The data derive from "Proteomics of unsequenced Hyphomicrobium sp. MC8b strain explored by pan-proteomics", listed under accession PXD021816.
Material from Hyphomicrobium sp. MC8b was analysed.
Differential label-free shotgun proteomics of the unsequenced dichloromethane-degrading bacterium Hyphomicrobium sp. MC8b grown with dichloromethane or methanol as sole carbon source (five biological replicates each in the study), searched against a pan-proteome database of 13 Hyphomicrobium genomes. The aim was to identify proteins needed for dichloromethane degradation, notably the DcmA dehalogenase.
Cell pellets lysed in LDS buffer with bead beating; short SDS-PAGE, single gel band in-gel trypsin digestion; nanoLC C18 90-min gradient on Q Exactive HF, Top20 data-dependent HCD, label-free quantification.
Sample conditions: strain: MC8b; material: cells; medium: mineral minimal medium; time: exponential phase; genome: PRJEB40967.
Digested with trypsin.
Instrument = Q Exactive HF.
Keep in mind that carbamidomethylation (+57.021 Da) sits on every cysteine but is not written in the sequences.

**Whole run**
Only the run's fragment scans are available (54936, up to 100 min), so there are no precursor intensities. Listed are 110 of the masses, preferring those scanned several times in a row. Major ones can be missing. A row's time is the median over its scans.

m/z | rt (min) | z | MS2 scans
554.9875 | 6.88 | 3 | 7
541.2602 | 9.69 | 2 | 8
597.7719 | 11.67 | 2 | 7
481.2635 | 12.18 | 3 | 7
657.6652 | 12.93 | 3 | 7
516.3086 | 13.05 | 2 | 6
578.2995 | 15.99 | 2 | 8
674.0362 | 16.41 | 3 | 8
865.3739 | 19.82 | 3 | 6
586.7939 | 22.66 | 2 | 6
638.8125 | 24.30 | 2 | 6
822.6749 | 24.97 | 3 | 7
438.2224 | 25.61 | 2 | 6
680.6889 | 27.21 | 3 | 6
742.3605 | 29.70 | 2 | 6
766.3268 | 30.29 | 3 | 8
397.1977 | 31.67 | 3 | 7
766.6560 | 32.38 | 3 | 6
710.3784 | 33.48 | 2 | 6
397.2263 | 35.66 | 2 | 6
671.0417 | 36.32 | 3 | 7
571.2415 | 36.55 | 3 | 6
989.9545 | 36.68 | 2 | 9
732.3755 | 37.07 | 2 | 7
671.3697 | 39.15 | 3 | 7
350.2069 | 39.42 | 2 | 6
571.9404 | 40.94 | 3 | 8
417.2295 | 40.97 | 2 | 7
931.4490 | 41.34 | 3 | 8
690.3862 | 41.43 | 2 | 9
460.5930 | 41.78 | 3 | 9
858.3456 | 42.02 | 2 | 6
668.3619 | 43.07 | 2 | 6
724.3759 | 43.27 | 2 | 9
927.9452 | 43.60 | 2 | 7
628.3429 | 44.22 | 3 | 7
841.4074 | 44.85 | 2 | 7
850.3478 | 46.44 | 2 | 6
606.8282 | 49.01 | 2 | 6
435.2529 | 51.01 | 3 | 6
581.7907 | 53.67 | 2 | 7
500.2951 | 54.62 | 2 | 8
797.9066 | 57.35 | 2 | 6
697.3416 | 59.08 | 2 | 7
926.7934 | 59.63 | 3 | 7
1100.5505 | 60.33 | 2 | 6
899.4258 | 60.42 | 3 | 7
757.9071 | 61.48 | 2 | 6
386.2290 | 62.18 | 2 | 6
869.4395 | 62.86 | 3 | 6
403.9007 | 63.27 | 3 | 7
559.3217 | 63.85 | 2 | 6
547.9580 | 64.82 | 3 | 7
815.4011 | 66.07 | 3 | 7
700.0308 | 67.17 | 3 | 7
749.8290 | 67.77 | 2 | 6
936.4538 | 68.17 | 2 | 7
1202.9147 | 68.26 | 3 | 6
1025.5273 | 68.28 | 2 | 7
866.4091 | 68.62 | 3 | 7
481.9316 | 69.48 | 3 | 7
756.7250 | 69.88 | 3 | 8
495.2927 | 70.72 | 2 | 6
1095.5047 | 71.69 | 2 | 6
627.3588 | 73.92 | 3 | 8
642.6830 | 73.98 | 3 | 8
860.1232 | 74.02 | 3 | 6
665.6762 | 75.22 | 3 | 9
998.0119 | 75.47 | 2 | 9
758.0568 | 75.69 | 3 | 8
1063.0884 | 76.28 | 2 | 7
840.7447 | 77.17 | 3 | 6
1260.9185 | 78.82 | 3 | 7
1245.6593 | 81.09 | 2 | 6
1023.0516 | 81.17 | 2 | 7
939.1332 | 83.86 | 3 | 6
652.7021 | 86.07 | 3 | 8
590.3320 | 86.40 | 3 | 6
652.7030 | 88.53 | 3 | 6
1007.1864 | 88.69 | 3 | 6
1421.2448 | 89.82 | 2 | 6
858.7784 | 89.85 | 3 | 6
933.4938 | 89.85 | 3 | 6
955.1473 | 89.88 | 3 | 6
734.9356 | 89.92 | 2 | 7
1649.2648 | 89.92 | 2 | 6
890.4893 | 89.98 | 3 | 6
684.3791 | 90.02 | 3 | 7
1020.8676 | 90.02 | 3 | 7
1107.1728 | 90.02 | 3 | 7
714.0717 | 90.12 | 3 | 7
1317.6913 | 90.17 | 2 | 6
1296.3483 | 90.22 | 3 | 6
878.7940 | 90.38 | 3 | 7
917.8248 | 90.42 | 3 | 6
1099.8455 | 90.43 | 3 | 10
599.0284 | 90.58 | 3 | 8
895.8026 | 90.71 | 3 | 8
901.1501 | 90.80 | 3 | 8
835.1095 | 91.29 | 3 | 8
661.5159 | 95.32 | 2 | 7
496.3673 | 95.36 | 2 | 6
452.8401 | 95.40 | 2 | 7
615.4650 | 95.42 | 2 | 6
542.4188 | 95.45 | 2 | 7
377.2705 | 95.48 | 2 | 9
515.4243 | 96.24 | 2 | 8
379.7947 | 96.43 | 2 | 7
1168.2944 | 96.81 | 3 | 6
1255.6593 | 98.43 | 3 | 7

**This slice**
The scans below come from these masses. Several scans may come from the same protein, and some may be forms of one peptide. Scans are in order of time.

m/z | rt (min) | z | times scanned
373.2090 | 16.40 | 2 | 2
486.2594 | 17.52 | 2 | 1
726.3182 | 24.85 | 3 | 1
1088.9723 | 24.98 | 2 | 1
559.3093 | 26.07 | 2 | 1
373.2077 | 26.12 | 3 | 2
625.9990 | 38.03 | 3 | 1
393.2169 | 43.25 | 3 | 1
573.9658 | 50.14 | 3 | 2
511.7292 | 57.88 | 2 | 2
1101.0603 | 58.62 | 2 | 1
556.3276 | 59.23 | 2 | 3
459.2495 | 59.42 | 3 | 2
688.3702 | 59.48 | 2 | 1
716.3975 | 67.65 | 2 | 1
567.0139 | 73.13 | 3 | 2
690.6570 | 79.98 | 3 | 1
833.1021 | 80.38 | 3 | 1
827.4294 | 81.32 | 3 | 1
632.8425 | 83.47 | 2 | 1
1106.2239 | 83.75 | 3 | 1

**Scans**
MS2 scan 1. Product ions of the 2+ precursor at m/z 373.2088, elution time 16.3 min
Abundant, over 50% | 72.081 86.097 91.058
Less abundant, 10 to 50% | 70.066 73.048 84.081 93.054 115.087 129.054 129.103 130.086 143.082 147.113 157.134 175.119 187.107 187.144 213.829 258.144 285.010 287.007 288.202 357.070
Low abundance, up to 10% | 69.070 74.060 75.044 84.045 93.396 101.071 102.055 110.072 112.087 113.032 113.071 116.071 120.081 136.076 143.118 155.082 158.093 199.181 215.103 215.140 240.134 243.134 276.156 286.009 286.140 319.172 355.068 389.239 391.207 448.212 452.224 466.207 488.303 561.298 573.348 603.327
Explained peaks: 72.08 immonium V; 84.05 immonium E-H2O; 84.08 immonium K-NH3; 86.10 immonium L/I; 102.06 immonium E; 115.09 a2+; 129.10 y1-H2O+; 130.09 y1-NH3+; 143.08 b2+; 147.11 y1+; 258.14 y2-H2O+; 276.16 y2+; 286.14 internal ADV; 389.24 y3+; 488.30 y4+; 603.33 y5+
Likeliest peptide: AADVLEK (prob. 0.85) or none of these (prob. 0.15)
Protein: Formylmethanofuran dehydrogenase, subunit B (SAMN04488557_3753, A0A1I7NVC1, Hyphomicrobium facile)

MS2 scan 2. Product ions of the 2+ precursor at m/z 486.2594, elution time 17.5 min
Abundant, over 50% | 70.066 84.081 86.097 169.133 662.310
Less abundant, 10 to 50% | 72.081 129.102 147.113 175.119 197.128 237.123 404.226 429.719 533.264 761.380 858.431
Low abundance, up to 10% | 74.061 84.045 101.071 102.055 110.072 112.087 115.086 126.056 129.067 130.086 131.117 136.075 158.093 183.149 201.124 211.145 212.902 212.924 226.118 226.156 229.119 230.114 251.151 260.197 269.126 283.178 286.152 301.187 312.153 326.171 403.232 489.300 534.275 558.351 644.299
Explained peaks: 70.07 immonium P; 72.08 immonium V; 74.06 immonium T; 84.05 immonium E-H2O; 86.10 immonium L/I; 101.07 immonium Q; 102.06 immonium E; 112.09 immonium R-NH3; 158.09 y1-NH3+; 169.13 internal PV-CO; 175.12 y1+; 183.15 a2+; 197.13 internal PV; 201.12 internal VE-CO; 211.15 b2+; 229.12 internal VE; 230.11 internal TQ; 286.15 y2-NH3+; 326.17 internal PVE; 404.23 y3+; 429.72 y7++; 533.26 y4+; 644.30 y5-H2O+; 662.31 y5+; 761.38 y6+; 858.43 y7+
Likeliest peptide: IPVEETQR (prob. 0.99)
Protein: Response regulator receiver domain-containing protein (SAMN04488557_3938, A0A1I7NW91, Hyphomicrobium facile)

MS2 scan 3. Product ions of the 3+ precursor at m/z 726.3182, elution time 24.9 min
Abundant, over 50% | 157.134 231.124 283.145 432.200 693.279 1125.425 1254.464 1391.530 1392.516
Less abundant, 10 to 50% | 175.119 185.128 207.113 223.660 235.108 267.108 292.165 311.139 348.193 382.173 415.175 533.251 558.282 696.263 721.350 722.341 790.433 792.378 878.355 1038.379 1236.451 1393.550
Explained peaks: 157.13 a2+; 175.12 y1+; 185.13 b2+; 207.11 internal AY-CO; 235.11 internal AY; 267.11 internal HE; 283.15 internal YF-CO; 292.17 internal YK; 311.14 internal YF; 348.19 b3+; 382.17 internal AYF; 415.18 y3-NH3+; 432.20 y3+; 533.25 y4+; 693.28 y5+; 696.26 y11++; 878.36 y7+; 1038.38 y8+; 1125.43 y9+; 1236.45 y10-H2O+; 1254.46 y10+; 1391.53 y11+
Likeliest peptide: IAYFYKHESCGQCTPCR (prob. 0.99)
Protein: NADH-quinone oxidoreductase subunit F (SAMN04488557_2062, A0A1I7NG43, Hyphomicrobium facile)

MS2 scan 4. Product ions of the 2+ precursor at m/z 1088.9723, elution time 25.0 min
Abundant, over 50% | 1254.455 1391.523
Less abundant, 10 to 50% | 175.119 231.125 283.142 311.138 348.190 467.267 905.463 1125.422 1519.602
Same neutral mass as scan 3, in a different charge state and at about the same time. The peaks in common include that scan's b3+, y1+, y9+, y10+ and y11+.
Explained peaks: 175.12 y1+; 283.14 internal YF-CO; 311.14 internal YF; 348.19 b3+; 905.46 b7-H2O+; 1125.42 y9+; 1254.46 y10+; 1391.52 y11+; 1519.60 y12+
Likeliest peptide: IAYFYKHESCGQCTPCR (prob. 0.90)
Protein: NADH-quinone oxidoreductase subunit F (SAMN04488557_2062, A0A1I7NG43, Hyphomicrobium facile)

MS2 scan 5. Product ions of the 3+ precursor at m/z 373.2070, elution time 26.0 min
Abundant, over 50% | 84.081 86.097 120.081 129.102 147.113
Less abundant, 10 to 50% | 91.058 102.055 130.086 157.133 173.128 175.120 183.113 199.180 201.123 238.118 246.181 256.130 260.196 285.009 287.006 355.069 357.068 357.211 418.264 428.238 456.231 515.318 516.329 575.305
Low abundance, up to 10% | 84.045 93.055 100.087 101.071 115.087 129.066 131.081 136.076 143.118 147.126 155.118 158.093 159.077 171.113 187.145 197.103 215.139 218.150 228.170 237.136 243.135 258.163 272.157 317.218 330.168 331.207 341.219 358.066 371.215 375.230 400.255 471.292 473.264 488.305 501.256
Explained peaks: 84.08 immonium K-NH3; 86.10 immonium L/I; 101.07 internal GA-CO; 120.08 immonium F; 129.07 internal GA; 129.10 y1-H2O+; 130.09 y1-NH3+; 131.08 internal TG-CO; 143.12 internal GL-CO; 147.11 y1+; 159.08 internal TG; 171.11 internal GL; 197.10 b2-NH3+; 201.12 y4-NH3++; 238.12 internal PTG-H2O; 256.13 internal PTG; 258.16 y5++; 260.20 y2+; 317.22 y3+; 400.26 y4-H2O+; 418.26 y4+; 428.24 a6+; 456.23 b6+; 515.32 y5+
Likeliest peptide: GRGGAGFPTGLK (prob. 0.65) or GRGGAGFPTGIK (prob. 0.30)
The I/L forms fit the peaks equally well.
Protein: NADH-quinone oxidoreductase subunit F (SAMN04488557_2062, A0A1I7NG43, Hyphomicrobium facile)

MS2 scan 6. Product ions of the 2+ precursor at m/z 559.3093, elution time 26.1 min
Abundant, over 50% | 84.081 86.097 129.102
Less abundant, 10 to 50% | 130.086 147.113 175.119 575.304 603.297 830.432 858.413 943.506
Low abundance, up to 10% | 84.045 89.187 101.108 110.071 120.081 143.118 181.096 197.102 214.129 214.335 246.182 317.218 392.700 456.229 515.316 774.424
Explained peaks: 84.08 immonium K-NH3; 86.10 immonium L/I; 101.11 immonium K; 120.08 immonium F; 129.10 y1-H2O+; 130.09 y1-NH3+; 147.11 y1+; 197.10 b2-NH3+; 214.13 b2+; 317.22 y3+; 456.23 b6+; 515.32 y5+; 575.30 a7+; 603.30 b7+; 830.43 y9-NH3+; 858.41 b10+
Likeliest peptide: GRGGAGFPTGLK (prob. 0.65) or GRGGAGFPTGIK (prob. 0.30)
The I/L forms fit the peaks equally well.
Protein: NADH-quinone oxidoreductase subunit F (SAMN04488557_2062, A0A1I7NG43, Hyphomicrobium facile)

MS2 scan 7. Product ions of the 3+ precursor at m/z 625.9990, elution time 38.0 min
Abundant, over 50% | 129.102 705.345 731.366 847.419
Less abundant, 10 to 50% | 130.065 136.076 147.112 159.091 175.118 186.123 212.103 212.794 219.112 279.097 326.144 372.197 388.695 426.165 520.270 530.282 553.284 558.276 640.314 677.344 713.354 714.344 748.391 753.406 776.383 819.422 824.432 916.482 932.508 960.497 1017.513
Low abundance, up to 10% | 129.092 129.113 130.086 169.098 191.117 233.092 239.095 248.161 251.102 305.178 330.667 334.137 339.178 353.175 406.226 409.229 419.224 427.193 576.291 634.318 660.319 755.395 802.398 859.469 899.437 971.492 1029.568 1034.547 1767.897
Explained peaks: 129.10 y1-H2O+; 129.11 a1+; 130.09 y1-NH3+; 147.11 y1+; 159.09 immonium W; 186.12 internal GK; 191.12 internal FA-CO; 212.10 internal PN; 219.11 internal FA; 248.16 y2+; 305.18 y3+; 326.14 internal PNN; 353.18 b6++; 372.20 b4+; 388.70 b7++; 406.23 y4+; 427.19 internal PNNT; 520.27 y5+; 530.28 a5+; 558.28 b5+; 634.32 y6+; 705.35 b6+; 713.35 y7-H2O+; 714.34 y7-NH3+; 731.37 y7+; 748.39 a7+; 776.38 b7+; 819.42 a8+; 847.42 b8+; 859.47 y8+; 916.48 y9+; 932.51 a9+; 960.50 b9+; 1017.51 b10+; 1029.57 y10+
Likeliest peptide: RGSAWFAALGKPNNTGTK (prob. 0.99)
Protein: NADH-quinone oxidoreductase subunit F (SAMN04488557_2062, A0A1I7NG43, Hyphomicrobium facile)

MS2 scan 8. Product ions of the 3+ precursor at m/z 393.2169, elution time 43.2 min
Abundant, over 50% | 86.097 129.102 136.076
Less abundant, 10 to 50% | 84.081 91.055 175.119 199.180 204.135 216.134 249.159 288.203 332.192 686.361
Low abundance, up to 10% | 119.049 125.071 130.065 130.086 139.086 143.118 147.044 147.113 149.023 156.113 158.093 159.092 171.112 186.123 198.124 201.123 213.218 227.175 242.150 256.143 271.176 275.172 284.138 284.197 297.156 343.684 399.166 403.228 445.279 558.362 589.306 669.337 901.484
Explained peaks: 84.08 immonium K-NH3; 86.10 immonium L/I; 136.08 immonium Y; 158.09 y1-NH3+; 159.09 immonium W; 175.12 y1+; 198.12 internal SK-H2O; 201.12 internal IS; 216.13 internal SK; 249.16 a2+; 256.14 internal PW-CO; 271.18 y2-NH3+; 284.14 internal PW; 288.20 y2+; 343.68 y5++; 399.17 internal PWD; 403.23 y3+; 589.31 y4+; 669.34 y5-NH3+; 686.36 y5+; 901.48 y7+
Likeliest peptide: YISKPWDLR (prob. 0.98)
Protein: Response regulator receiver domain-containing protein (SAMN04488557_3938, A0A1I7NW91, Hyphomicrobium facile)

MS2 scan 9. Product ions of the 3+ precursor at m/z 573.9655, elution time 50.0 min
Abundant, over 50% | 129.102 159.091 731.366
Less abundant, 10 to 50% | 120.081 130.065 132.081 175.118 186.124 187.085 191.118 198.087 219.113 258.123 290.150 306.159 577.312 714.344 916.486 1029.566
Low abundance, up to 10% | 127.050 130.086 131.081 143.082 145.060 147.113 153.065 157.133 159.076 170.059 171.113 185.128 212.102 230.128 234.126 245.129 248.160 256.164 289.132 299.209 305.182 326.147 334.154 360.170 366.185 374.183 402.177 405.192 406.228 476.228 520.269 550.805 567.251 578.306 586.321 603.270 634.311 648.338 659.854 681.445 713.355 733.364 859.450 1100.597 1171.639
Against scan 7, this peptide measures about 156.10 Da lighter. The peaks in common include that scan's y3+, y4+, y5+, y6+, y7+, y8+, y9+ and y10+. Shifted by that mass: that scan's b5+ to 402.18 (b4+ here).
Explained peaks: 120.08 immonium F; 127.05 b2-H2O+; 129.10 y1-H2O+; 130.09 y1-NH3+; 131.08 internal SA-CO; 143.08 internal AA; 145.06 b2+; 147.11 y1+; 157.13 internal AL-CO; 159.08 internal SA; 159.09 immonium W; 171.11 internal LG; 185.13 internal AL; 186.12 internal GK; 191.12 internal FA-CO; 198.09 b3-H2O+; 212.10 internal PN; 219.11 internal FA; 230.13 internal AW-CO; 248.16 y2+; 256.16 internal AAL; 258.12 internal AW; 290.15 internal FAA; 299.21 internal LGK; 305.18 y3+; 306.16 internal WF-CO; 326.15 internal PNN; 334.15 internal WF; 366.19 y7++; 374.18 a4+; 402.18 b4+; 405.19 internal AWF; 406.23 y4+; 476.23 internal AWFA; 520.27 y5+; 550.81 y11++; 577.31 y12-H2O++; 586.32 y12++; 634.31 y6+; 659.85 y13++; 713.36 y7-H2O+; 714.34 y7-NH3+; 731.37 y7+; 859.45 y8+; 916.49 y9+; 1029.57 y10+; 1100.60 y11+; 1171.64 y12+
Likeliest peptide: GSAWFAALGKPNNTGTK (prob. 0.99)
Protein: NADH-quinone oxidoreductase subunit F (SAMN04488557_2062, A0A1I7NG43, Hyphomicrobium facile)

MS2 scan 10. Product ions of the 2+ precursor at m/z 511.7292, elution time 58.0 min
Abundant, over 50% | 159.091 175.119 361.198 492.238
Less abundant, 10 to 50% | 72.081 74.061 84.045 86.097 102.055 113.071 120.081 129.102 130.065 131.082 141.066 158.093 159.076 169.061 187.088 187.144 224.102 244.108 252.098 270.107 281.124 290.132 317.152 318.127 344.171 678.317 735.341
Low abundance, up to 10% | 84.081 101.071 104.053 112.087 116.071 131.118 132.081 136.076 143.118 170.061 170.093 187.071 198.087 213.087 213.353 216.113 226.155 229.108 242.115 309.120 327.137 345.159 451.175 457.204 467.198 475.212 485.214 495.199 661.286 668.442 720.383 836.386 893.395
Explained peaks: 74.06 immonium T; 84.05 immonium E-H2O; 102.06 a1+; 104.05 immonium M; 112.09 immonium R-NH3; 158.09 y1-NH3+; 159.08 a2+; 159.09 immonium W; 169.06 b2-H2O+; 175.12 y1+; 187.07 b2+; 216.11 internal GW-CO; 244.11 internal GW; 270.11 b3-H2O+; 290.13 internal WM-CO; 318.13 internal WM; 344.17 y2-NH3+; 361.20 y2+; 475.21 y3-NH3+; 492.24 y3+; 661.29 y4-NH3+; 678.32 y4+; 735.34 y5+; 836.39 y6+
Likeliest peptide: EGTGWMWR (prob. 0.99)
Protein: NADH-quinone oxidoreductase subunit F (SAMN04488557_2062, A0A1I7NG43, Hyphomicrobium facile)

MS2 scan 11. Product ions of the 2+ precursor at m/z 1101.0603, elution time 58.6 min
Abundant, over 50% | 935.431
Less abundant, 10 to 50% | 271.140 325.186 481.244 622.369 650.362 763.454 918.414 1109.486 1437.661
Explained peaks: 325.19 b4-H2O+; 481.24 y4+; 622.37 a7+; 650.36 b7+; 763.45 b8+; 918.41 y8-NH3+; 935.43 y8+; 1109.49 y10+; 1437.66 y14+
Likeliest peptide: ASLAIGHIGGTISSPPMENGYK isolated at M+1 (prob. 0.60) or none of these (prob. 0.40)
Protein: Response regulator receiver domain-containing protein (SAMN04488557_3938, A0A1I7NW91, Hyphomicrobium facile), if the peptide is right

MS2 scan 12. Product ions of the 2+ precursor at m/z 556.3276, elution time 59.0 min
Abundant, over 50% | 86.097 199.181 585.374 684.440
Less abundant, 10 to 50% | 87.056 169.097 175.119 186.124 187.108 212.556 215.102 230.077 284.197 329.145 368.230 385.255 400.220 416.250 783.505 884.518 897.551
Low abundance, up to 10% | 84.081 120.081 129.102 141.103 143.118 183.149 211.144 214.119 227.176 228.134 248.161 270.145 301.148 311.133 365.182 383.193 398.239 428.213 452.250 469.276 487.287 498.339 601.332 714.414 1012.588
Explained peaks: 86.10 immonium L/I; 87.06 immonium N; 175.12 y1+; 183.15 internal LP-CO; 186.12 internal NV-CO; 187.11 a2+; 211.14 internal LP; 214.12 internal NV; 215.10 b2+; 230.08 internal DN; 301.15 a3+; 311.13 b3-H2O+; 329.15 b3+; 368.23 y3-NH3+; 385.26 y3+; 400.22 a4+; 428.21 b4+; 498.34 y4+; 585.37 y5+; 684.44 y6+; 783.51 y7+; 897.55 y8+; 1012.59 y9+
Likeliest peptide: VDNVVSLPLR (prob. 0.99)
Protein: Formylmethanofuran dehydrogenase, subunit B (SAMN04488557_3753, A0A1I7NVC1, Hyphomicrobium facile)
Further peaks fit a co-eluting peptide: IIGLLNAPATK (2+, m/z 555.85): 227.18 b2+; 248.16 y2+; 284.20 b3+; 416.25 y4+; 487.29 y5+; 601.33 y6+; 714.41 y7+; 884.52 y9+

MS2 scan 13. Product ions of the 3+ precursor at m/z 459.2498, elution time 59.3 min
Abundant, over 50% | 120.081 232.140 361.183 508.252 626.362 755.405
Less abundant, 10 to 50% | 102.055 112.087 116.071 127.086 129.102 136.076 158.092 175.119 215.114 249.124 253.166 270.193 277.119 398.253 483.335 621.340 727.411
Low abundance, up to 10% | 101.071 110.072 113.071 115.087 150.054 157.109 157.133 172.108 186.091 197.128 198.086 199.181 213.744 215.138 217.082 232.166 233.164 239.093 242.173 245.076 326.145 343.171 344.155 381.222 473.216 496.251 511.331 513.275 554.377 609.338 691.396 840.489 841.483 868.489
Explained peaks: 101.07 immonium Q; 102.06 immonium E; 112.09 immonium R-NH3; 120.08 immonium F; 127.09 b2-NH3++; 157.11 y1-H2O+; 158.09 y1-NH3+; 175.12 y1+; 215.11 y2-NH3+; 217.08 internal DE-CO; 232.14 y2+; 245.08 internal DE; 249.12 internal FE-CO; 253.17 b2-NH3+; 270.19 b2+; 277.12 internal FE; 343.17 y3-H2O+; 344.16 y3-NH3+; 361.18 y3+; 381.22 b3-NH3+; 398.25 b3+; 508.25 y4+; 511.33 b4+; 513.28 internal RQLD; 609.34 b5-NH3+; 621.34 y5+; 626.36 b5+; 727.41 a6+; 755.41 b6+; 840.49 a7+; 868.49 b7+
Likeliest peptide: LRQLDELFEGR (prob. 0.99)

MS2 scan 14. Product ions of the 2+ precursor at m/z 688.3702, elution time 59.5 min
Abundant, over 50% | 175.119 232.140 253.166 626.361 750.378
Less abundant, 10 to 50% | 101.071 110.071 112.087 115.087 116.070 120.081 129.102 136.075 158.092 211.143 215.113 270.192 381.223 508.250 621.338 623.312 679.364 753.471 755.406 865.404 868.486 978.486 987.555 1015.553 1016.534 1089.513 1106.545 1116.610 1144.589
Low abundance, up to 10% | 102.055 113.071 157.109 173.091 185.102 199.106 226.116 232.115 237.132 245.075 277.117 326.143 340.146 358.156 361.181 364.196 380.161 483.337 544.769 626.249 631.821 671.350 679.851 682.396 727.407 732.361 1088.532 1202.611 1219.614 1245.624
The same neutral mass as scan 13, in a different charge state and at about the same time. The peaks in common include scan 13's b5+, b6+, b7+, y1+, y2+, y3+, y4+ and y5+.
Explained peaks: 101.07 immonium Q; 102.06 immonium E; 112.09 immonium R-NH3; 120.08 immonium F; 157.11 y1-H2O+; 158.09 y1-NH3+; 175.12 y1+; 215.11 y2-NH3+; 232.14 y2+; 245.08 internal DE; 253.17 b2-NH3+; 270.19 b2+; 277.12 internal FE; 361.18 y3+; 381.22 b3-NH3+; 508.25 y4+; 544.77 y9-H2O++; 621.34 y5+; 623.31 y10-NH3++; 626.36 b5+; 631.82 y10++; 679.36 precursor-H2O++; 679.85 precursor-NH3++; 727.41 a6+; 732.36 y6-H2O+; 750.38 y6+; 755.41 b6+; 865.40 y7+; 868.49 b7+; 978.49 y8+; 987.56 a8+; 1015.55 b8+; 1088.53 y9-H2O+; 1089.51 y9-NH3+; 1106.55 y9+; 1116.61 a9+; 1144.59 b9+; 1245.62 y10-NH3+
Likeliest peptide: LRQLDELFEGR (prob. 0.99)

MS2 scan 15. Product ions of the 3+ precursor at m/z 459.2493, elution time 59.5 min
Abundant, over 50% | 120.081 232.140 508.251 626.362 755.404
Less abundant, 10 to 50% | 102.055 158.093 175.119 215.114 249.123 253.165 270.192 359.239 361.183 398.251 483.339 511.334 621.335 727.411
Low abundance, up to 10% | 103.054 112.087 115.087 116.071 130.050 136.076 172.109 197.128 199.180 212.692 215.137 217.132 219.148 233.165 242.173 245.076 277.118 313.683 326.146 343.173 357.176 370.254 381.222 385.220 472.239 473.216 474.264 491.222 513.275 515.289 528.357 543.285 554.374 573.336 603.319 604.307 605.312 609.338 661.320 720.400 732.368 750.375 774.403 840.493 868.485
Same neutral mass as scan 14, at another charge and at about the same time. Shared peaks include that scan's b6+, b7+, y1+, y2+, y3+, y4+, y5+ and y6+.
Explained peaks: 102.06 immonium E; 112.09 immonium R-NH3; 120.08 immonium F; 158.09 y1-NH3+; 175.12 y1+; 215.11 y2-NH3+; 232.14 y2+; 245.08 internal DE; 249.12 internal FE-CO; 253.17 b2-NH3+; 270.19 b2+; 277.12 internal FE; 313.68 b5++; 343.17 y3-H2O+; 357.18 internal QLD; 361.18 y3+; 370.25 a3+; 381.22 b3-NH3+; 398.25 b3+; 483.34 a4+; 491.22 y4-NH3+; 508.25 y4+; 511.33 b4+; 513.28 internal RQLD; 603.32 y5-H2O+; 604.31 y5-NH3+; 609.34 b5-NH3+; 621.34 y5+; 626.36 b5+; 727.41 a6+; 732.37 y6-H2O+; 750.38 y6+; 755.40 b6+; 840.49 a7+; 868.49 b7+
Likeliest peptide: LRQLDELFEGR (prob. 0.99)

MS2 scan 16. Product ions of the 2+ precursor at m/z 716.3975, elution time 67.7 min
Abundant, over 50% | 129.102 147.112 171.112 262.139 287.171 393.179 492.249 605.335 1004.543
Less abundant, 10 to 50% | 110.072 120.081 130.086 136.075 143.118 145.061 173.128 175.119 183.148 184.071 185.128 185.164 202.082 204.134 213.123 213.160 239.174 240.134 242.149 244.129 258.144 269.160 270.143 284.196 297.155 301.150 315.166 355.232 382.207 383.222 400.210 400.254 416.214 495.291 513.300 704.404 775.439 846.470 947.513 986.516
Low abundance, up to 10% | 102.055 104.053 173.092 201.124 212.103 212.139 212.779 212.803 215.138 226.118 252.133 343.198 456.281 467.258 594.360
Explained peaks: 104.05 immonium M; 129.10 y1-H2O+; 130.09 y1-NH3+; 143.12 a2+; 145.06 internal GS; 147.11 y1+; 171.11 b2+; 173.09 internal TA; 184.07 internal GSG-H2O; 185.16 internal VI-CO; 202.08 internal GSG; 213.16 internal VI; 240.13 b3-H2O+; 242.15 internal AAV; 244.13 y2-H2O+; 258.14 b3+; 262.14 y2+; 284.20 internal AVI; 287.17 a4+; 297.16 b4-H2O+; 301.15 internal GTAA; 315.17 b4+; 343.20 internal LGTA; 355.23 internal AAVI; 393.18 y3+; 467.26 b6-H2O+; 492.25 y4+; 605.34 y5+; 704.40 y6+; 775.44 y7+; 846.47 y8+; 947.51 y9+; 1004.54 y10+
Likeliest peptide: LGSGLGTAAVIVMDK (prob. 0.99)
Protein: NADH-quinone oxidoreductase subunit F (SAMN04488557_2062, A0A1I7NG43, Hyphomicrobium facile)

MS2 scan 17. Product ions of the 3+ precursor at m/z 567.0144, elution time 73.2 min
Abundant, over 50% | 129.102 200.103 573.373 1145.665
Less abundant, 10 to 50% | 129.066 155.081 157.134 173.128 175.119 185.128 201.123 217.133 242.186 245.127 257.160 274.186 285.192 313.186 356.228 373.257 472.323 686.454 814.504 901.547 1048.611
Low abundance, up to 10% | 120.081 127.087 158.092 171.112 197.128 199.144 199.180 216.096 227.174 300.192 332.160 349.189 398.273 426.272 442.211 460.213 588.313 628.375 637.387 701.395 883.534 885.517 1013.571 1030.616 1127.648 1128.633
Explained peaks: 120.08 immonium F; 129.07 b2+; 157.13 internal AI-CO; 158.09 y1-NH3+; 173.13 internal TV-CO; 175.12 y1+; 185.13 internal AI; 199.14 internal VV; 199.18 internal IL-CO; 200.10 b3+; 201.12 internal TV; 216.10 internal SQ; 217.13 internal PF-CO; 227.17 internal IL; 242.19 internal LK; 245.13 internal PF; 257.16 y2-NH3+; 274.19 y2+; 285.19 a4+; 300.19 internal TVV; 313.19 b4+; 332.16 internal PFS; 356.23 y3-NH3+; 373.26 y3+; 398.27 a5+; 426.27 b5+; 472.32 y4+; 573.37 y5+; 628.38 y11-H2O++; 637.39 y11++; 686.45 y6+; 814.50 y7+; 883.53 y8-H2O+; 885.52 b9+; 901.55 y8+; 1013.57 b10+; 1048.61 y9+; 1127.65 y10-H2O+; 1128.63 y10-NH3+; 1145.67 y10+
Likeliest peptide: GAAILKPFSQLTVVVR (prob. 0.99)

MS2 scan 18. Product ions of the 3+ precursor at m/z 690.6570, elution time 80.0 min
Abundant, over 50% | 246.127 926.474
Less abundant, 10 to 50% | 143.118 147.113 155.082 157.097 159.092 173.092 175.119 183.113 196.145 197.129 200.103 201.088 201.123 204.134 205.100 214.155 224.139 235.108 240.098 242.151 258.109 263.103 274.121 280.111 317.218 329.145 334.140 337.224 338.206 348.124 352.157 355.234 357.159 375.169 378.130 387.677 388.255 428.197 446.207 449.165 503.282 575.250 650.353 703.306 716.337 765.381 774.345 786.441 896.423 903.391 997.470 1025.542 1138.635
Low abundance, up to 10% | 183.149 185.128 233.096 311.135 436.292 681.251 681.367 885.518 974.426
Explained peaks: 147.11 y1+; 155.08 internal TA-H2O; 173.09 internal TA; 183.11 internal VT-H2O; 185.13 internal AL; 200.10 internal QA; 201.09 internal AE; 201.12 internal VT; 204.13 y2+; 205.10 internal TM-CO; 233.10 internal TM; 235.11 internal DF-CO; 240.10 internal EQ-H2O; 246.13 a2+; 258.11 internal EQ; 263.10 internal DF; 274.12 b2+; 311.14 internal AEQ-H2O; 317.22 y3+; 329.15 internal AEQ; 334.14 internal FDA; 348.12 internal TMD; 357.16 b3-H2O+; 375.17 b3+; 378.13 internal DFD; 388.26 y4+; 428.20 b4-H2O+; 446.21 b4+; 449.17 internal DFDA; 503.28 y5+; 575.25 b5+; 650.35 y6+; 703.31 b6+; 765.38 y7+; 774.35 b7+; 896.42 y8+; 903.39 b8+; 974.43 b9+; 997.47 y9+
Likeliest peptide: CITAEQAEAVTMDFDALGK (prob. 0.99)
Protein: NADH-quinone oxidoreductase subunit F (SAMN04488557_2062, A0A1I7NG43, Hyphomicrobium facile)
Further peaks fit a co-eluting peptide: QLLVPIPEWER (2+, m/z 690.39): 175.12 y1+; 242.15 b2+; 355.23 b3+; 716.34 y5+; 926.47 y7+; 1025.54 y8+

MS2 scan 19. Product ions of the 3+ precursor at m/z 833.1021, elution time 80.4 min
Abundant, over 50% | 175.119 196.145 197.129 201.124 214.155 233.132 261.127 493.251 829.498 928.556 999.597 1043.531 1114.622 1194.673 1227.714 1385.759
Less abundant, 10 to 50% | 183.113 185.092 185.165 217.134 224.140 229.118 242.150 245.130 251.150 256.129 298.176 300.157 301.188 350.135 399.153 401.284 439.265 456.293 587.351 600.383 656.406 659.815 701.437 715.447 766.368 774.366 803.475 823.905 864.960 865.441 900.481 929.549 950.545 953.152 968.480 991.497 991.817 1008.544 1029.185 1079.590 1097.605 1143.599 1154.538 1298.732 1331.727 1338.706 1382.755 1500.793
Explained peaks: 175.12 y1+; 197.13 b2-CH4SO+; 233.13 a2+; 261.13 b2+; 298.18 b3-CH4SO+; 300.16 internal ADL; 350.14 internal YAD; 401.28 y3+; 587.35 y5+; 715.45 y6+; 829.50 y7+; 864.96 y16++; 900.48 y17++; 928.56 y8+; 999.60 y9+; 1097.61 y10-NH3+; 1114.62 y10+; 1227.71 y11+; 1298.73 y12+; 1385.76 y13+; 1500.79 y14+
Likeliest peptide: M[Oxidation]LTTAYADLDSAIDAVNKGEILR isolated at M+1 (prob. 0.90)
Protein: Response regulator receiver domain-containing protein (SAMN04488557_3938, A0A1I7NW91, Hyphomicrobium facile)

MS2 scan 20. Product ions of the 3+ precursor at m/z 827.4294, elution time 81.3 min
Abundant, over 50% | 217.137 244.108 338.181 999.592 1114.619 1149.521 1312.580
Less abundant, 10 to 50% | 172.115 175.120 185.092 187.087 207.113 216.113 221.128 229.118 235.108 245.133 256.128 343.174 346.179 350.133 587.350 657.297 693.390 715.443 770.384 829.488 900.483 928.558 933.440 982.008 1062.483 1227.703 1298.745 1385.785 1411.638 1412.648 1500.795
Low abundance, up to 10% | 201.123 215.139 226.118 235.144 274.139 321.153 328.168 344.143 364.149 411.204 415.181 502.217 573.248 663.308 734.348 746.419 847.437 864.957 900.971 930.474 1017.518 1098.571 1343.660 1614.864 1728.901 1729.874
Explained peaks: 175.12 y1+; 217.14 a2+; 245.13 b2+; 256.13 internal TTA-H2O; 274.14 internal TTA; 328.17 b3-H2O+; 344.14 internal DLD; 346.18 b3+; 350.13 internal YAD; 415.18 internal ADLD; 587.35 y5+; 663.31 b6-H2O+; 693.39 y13++; 715.44 y6+; 734.35 b7-H2O+; 829.49 y7+; 864.96 y16++; 900.48 y17++; 928.56 y8+; 982.01 y18++; 999.59 y9+; 1017.52 y19++; 1114.62 y10+; 1227.70 y11+; 1298.75 y12+; 1385.79 y13+; 1500.80 y14+; 1728.90 y16+
Likeliest peptide: MLTTAYADLDSAIDAVNKGEILR (prob. 0.99)
Protein: Response regulator receiver domain-containing protein (SAMN04488557_3938, A0A1I7NW91, Hyphomicrobium facile)

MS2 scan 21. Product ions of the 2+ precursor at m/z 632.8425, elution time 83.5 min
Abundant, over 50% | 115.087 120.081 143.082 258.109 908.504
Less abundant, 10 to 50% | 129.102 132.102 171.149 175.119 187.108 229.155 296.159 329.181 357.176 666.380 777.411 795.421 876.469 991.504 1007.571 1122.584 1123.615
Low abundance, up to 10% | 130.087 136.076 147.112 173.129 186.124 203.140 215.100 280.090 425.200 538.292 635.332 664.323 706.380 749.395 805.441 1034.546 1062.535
Against scan 1, the neutral mass is about 519.27 Da heavier. Recurring here: that scan's b2+. Shifted by that mass: that scan's y1+ to 666.38 (y6+ here), y2+ to 795.42 (y7+ here), y3+ to 908.50 (y8+ here), y4+ to 1007.57 (y9+ here).
Explained peaks: 115.09 a2+; 132.10 y1+; 143.08 b2+; 187.11 internal DV-CO; 203.14 y2+; 215.10 internal DV; 258.11 b3+; 329.18 a4+; 357.18 b4+; 425.20 y4+; 666.38 y6+; 777.41 y7-H2O+; 795.42 y7+; 908.50 y8+; 991.50 b9+; 1007.57 y9+; 1034.55 a10+; 1062.54 b10+
Likeliest peptide: AADVLEKIEAAL with a sodium ion in place of a proton (+21.982 Da) (unlocalised) (prob. 0.90)
Protein: Formylmethanofuran dehydrogenase, subunit B (SAMN04488557_3753, A0A1I7NVC1, Hyphomicrobium facile)

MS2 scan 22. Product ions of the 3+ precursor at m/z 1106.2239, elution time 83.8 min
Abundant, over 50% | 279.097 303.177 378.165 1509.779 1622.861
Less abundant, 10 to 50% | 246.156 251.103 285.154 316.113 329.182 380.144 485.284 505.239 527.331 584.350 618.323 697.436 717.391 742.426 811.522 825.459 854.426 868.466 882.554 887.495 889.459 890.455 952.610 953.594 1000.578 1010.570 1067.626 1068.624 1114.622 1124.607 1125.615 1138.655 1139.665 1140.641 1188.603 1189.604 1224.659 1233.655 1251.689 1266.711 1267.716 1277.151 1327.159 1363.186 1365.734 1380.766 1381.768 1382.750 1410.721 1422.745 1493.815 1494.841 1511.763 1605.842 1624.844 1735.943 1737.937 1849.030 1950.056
Explained peaks: 251.10 a2+; 279.10 b2+; 303.18 y2+; 316.11 internal ADE; 378.17 b3+; 505.24 y4+; 618.32 y5+; 717.39 y6+; 1189.60 y22-NH3++; 1277.15 y24++; 1363.19 y26++
Likeliest peptide: YDVLTATSADEAESLILSGN[Deamidated]HNIALVISDQR (prob. 0.50) or YDVLTATSADEAESLILSGNHN[Deamidated]IALVISDQR (prob. 0.35) or none of these (prob. 0.15)
Protein: Response regulator receiver domain-containing protein (SAMN04488557_3938, A0A1I7NW91, Hyphomicrobium facile)

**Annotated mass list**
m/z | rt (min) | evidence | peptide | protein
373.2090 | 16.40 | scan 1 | AADVLEK | Formylmethanofuran dehydrogenase, subunit B (A0A1I7NVC1)
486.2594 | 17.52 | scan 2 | IPVEETQR | Response regulator receiver domain-containing protein (A0A1I7NW91)
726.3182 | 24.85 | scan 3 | IAYFYKHESCGQCTPCR | NADH-quinone oxidoreductase subunit F (A0A1I7NG43)
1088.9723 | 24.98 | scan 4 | IAYFYKHESCGQCTPCR | NADH-quinone oxidoreductase subunit F (A0A1I7NG43)
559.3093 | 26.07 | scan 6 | GRGGAGFPTGLK (I or L uncertain) | NADH-quinone oxidoreductase subunit F (A0A1I7NG43)
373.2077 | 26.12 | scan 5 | GRGGAGFPTGLK (I or L uncertain) | NADH-quinone oxidoreductase subunit F (A0A1I7NG43)
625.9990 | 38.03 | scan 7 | RGSAWFAALGKPNNTGTK | NADH-quinone oxidoreductase subunit F (A0A1I7NG43)
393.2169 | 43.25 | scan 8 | YISKPWDLR | Response regulator receiver domain-containing protein (A0A1I7NW91)
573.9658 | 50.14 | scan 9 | GSAWFAALGKPNNTGTK | NADH-quinone oxidoreductase subunit F (A0A1I7NG43)
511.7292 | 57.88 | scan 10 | EGTGWMWR | NADH-quinone oxidoreductase subunit F (A0A1I7NG43)
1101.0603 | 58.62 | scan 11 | ASLAIGHIGGTISSPPMENGYK isolated at M+1 (uncertain) | Response regulator receiver domain-containing protein (A0A1I7NW91), if the peptide is right
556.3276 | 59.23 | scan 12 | VDNVVSLPLR | Formylmethanofuran dehydrogenase, subunit B (A0A1I7NVC1)
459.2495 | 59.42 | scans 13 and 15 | LRQLDELFEGR | -
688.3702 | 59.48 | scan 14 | LRQLDELFEGR | -
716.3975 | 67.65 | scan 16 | LGSGLGTAAVIVMDK | NADH-quinone oxidoreductase subunit F (A0A1I7NG43)
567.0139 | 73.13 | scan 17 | GAAILKPFSQLTVVVR | -
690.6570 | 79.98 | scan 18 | CITAEQAEAVTMDFDALGK | NADH-quinone oxidoreductase subunit F (A0A1I7NG43)
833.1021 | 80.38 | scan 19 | M[Oxidation]LTTAYADLDSAIDAVNKGEILR isolated at M+1 | Response regulator receiver domain-containing protein (A0A1I7NW91)
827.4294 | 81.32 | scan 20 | MLTTAYADLDSAIDAVNKGEILR | Response regulator receiver domain-containing protein (A0A1I7NW91)
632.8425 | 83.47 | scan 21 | AADVLEKIEAAL, carrying a sodium ion in place of a proton (+21.982 Da) at an undetermined site | Formylmethanofuran dehydrogenase, subunit B (A0A1I7NVC1)
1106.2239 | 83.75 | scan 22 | YDVLTATSADEAESLILSGN[Deamidated]HNIALVISDQR (uncertain) | Response regulator receiver domain-containing protein (A0A1I7NW91)

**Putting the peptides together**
- Scans 1, 12 and 21: 3 peptides of Formylmethanofuran dehydrogenase, subunit B (SAMN04488557_3753, A0A1I7NVC1, Hyphomicrobium facile). These scans cover residues 397-406 and 416-427 of its 427 residues.
- Scans 2, 8, 19, 20 and 22: 4 peptides of Response regulator receiver domain-containing protein (SAMN04488557_3938, A0A1I7NW91, Hyphomicrobium facile). These scans cover residues 33-63, 86-117 and 207-214 of its 416 residues. Scan 11 may belong here too.
- Scans 3, 4, 5, 6, 7, 9, 10, 16 and 18: 7 peptides of NADH-quinone oxidoreductase subunit F (SAMN04488557_2062, A0A1I7NG43, Hyphomicrobium facile). These scans cover residues 54-65, 222-239, 291-324 and 335-359 of its 428 residues.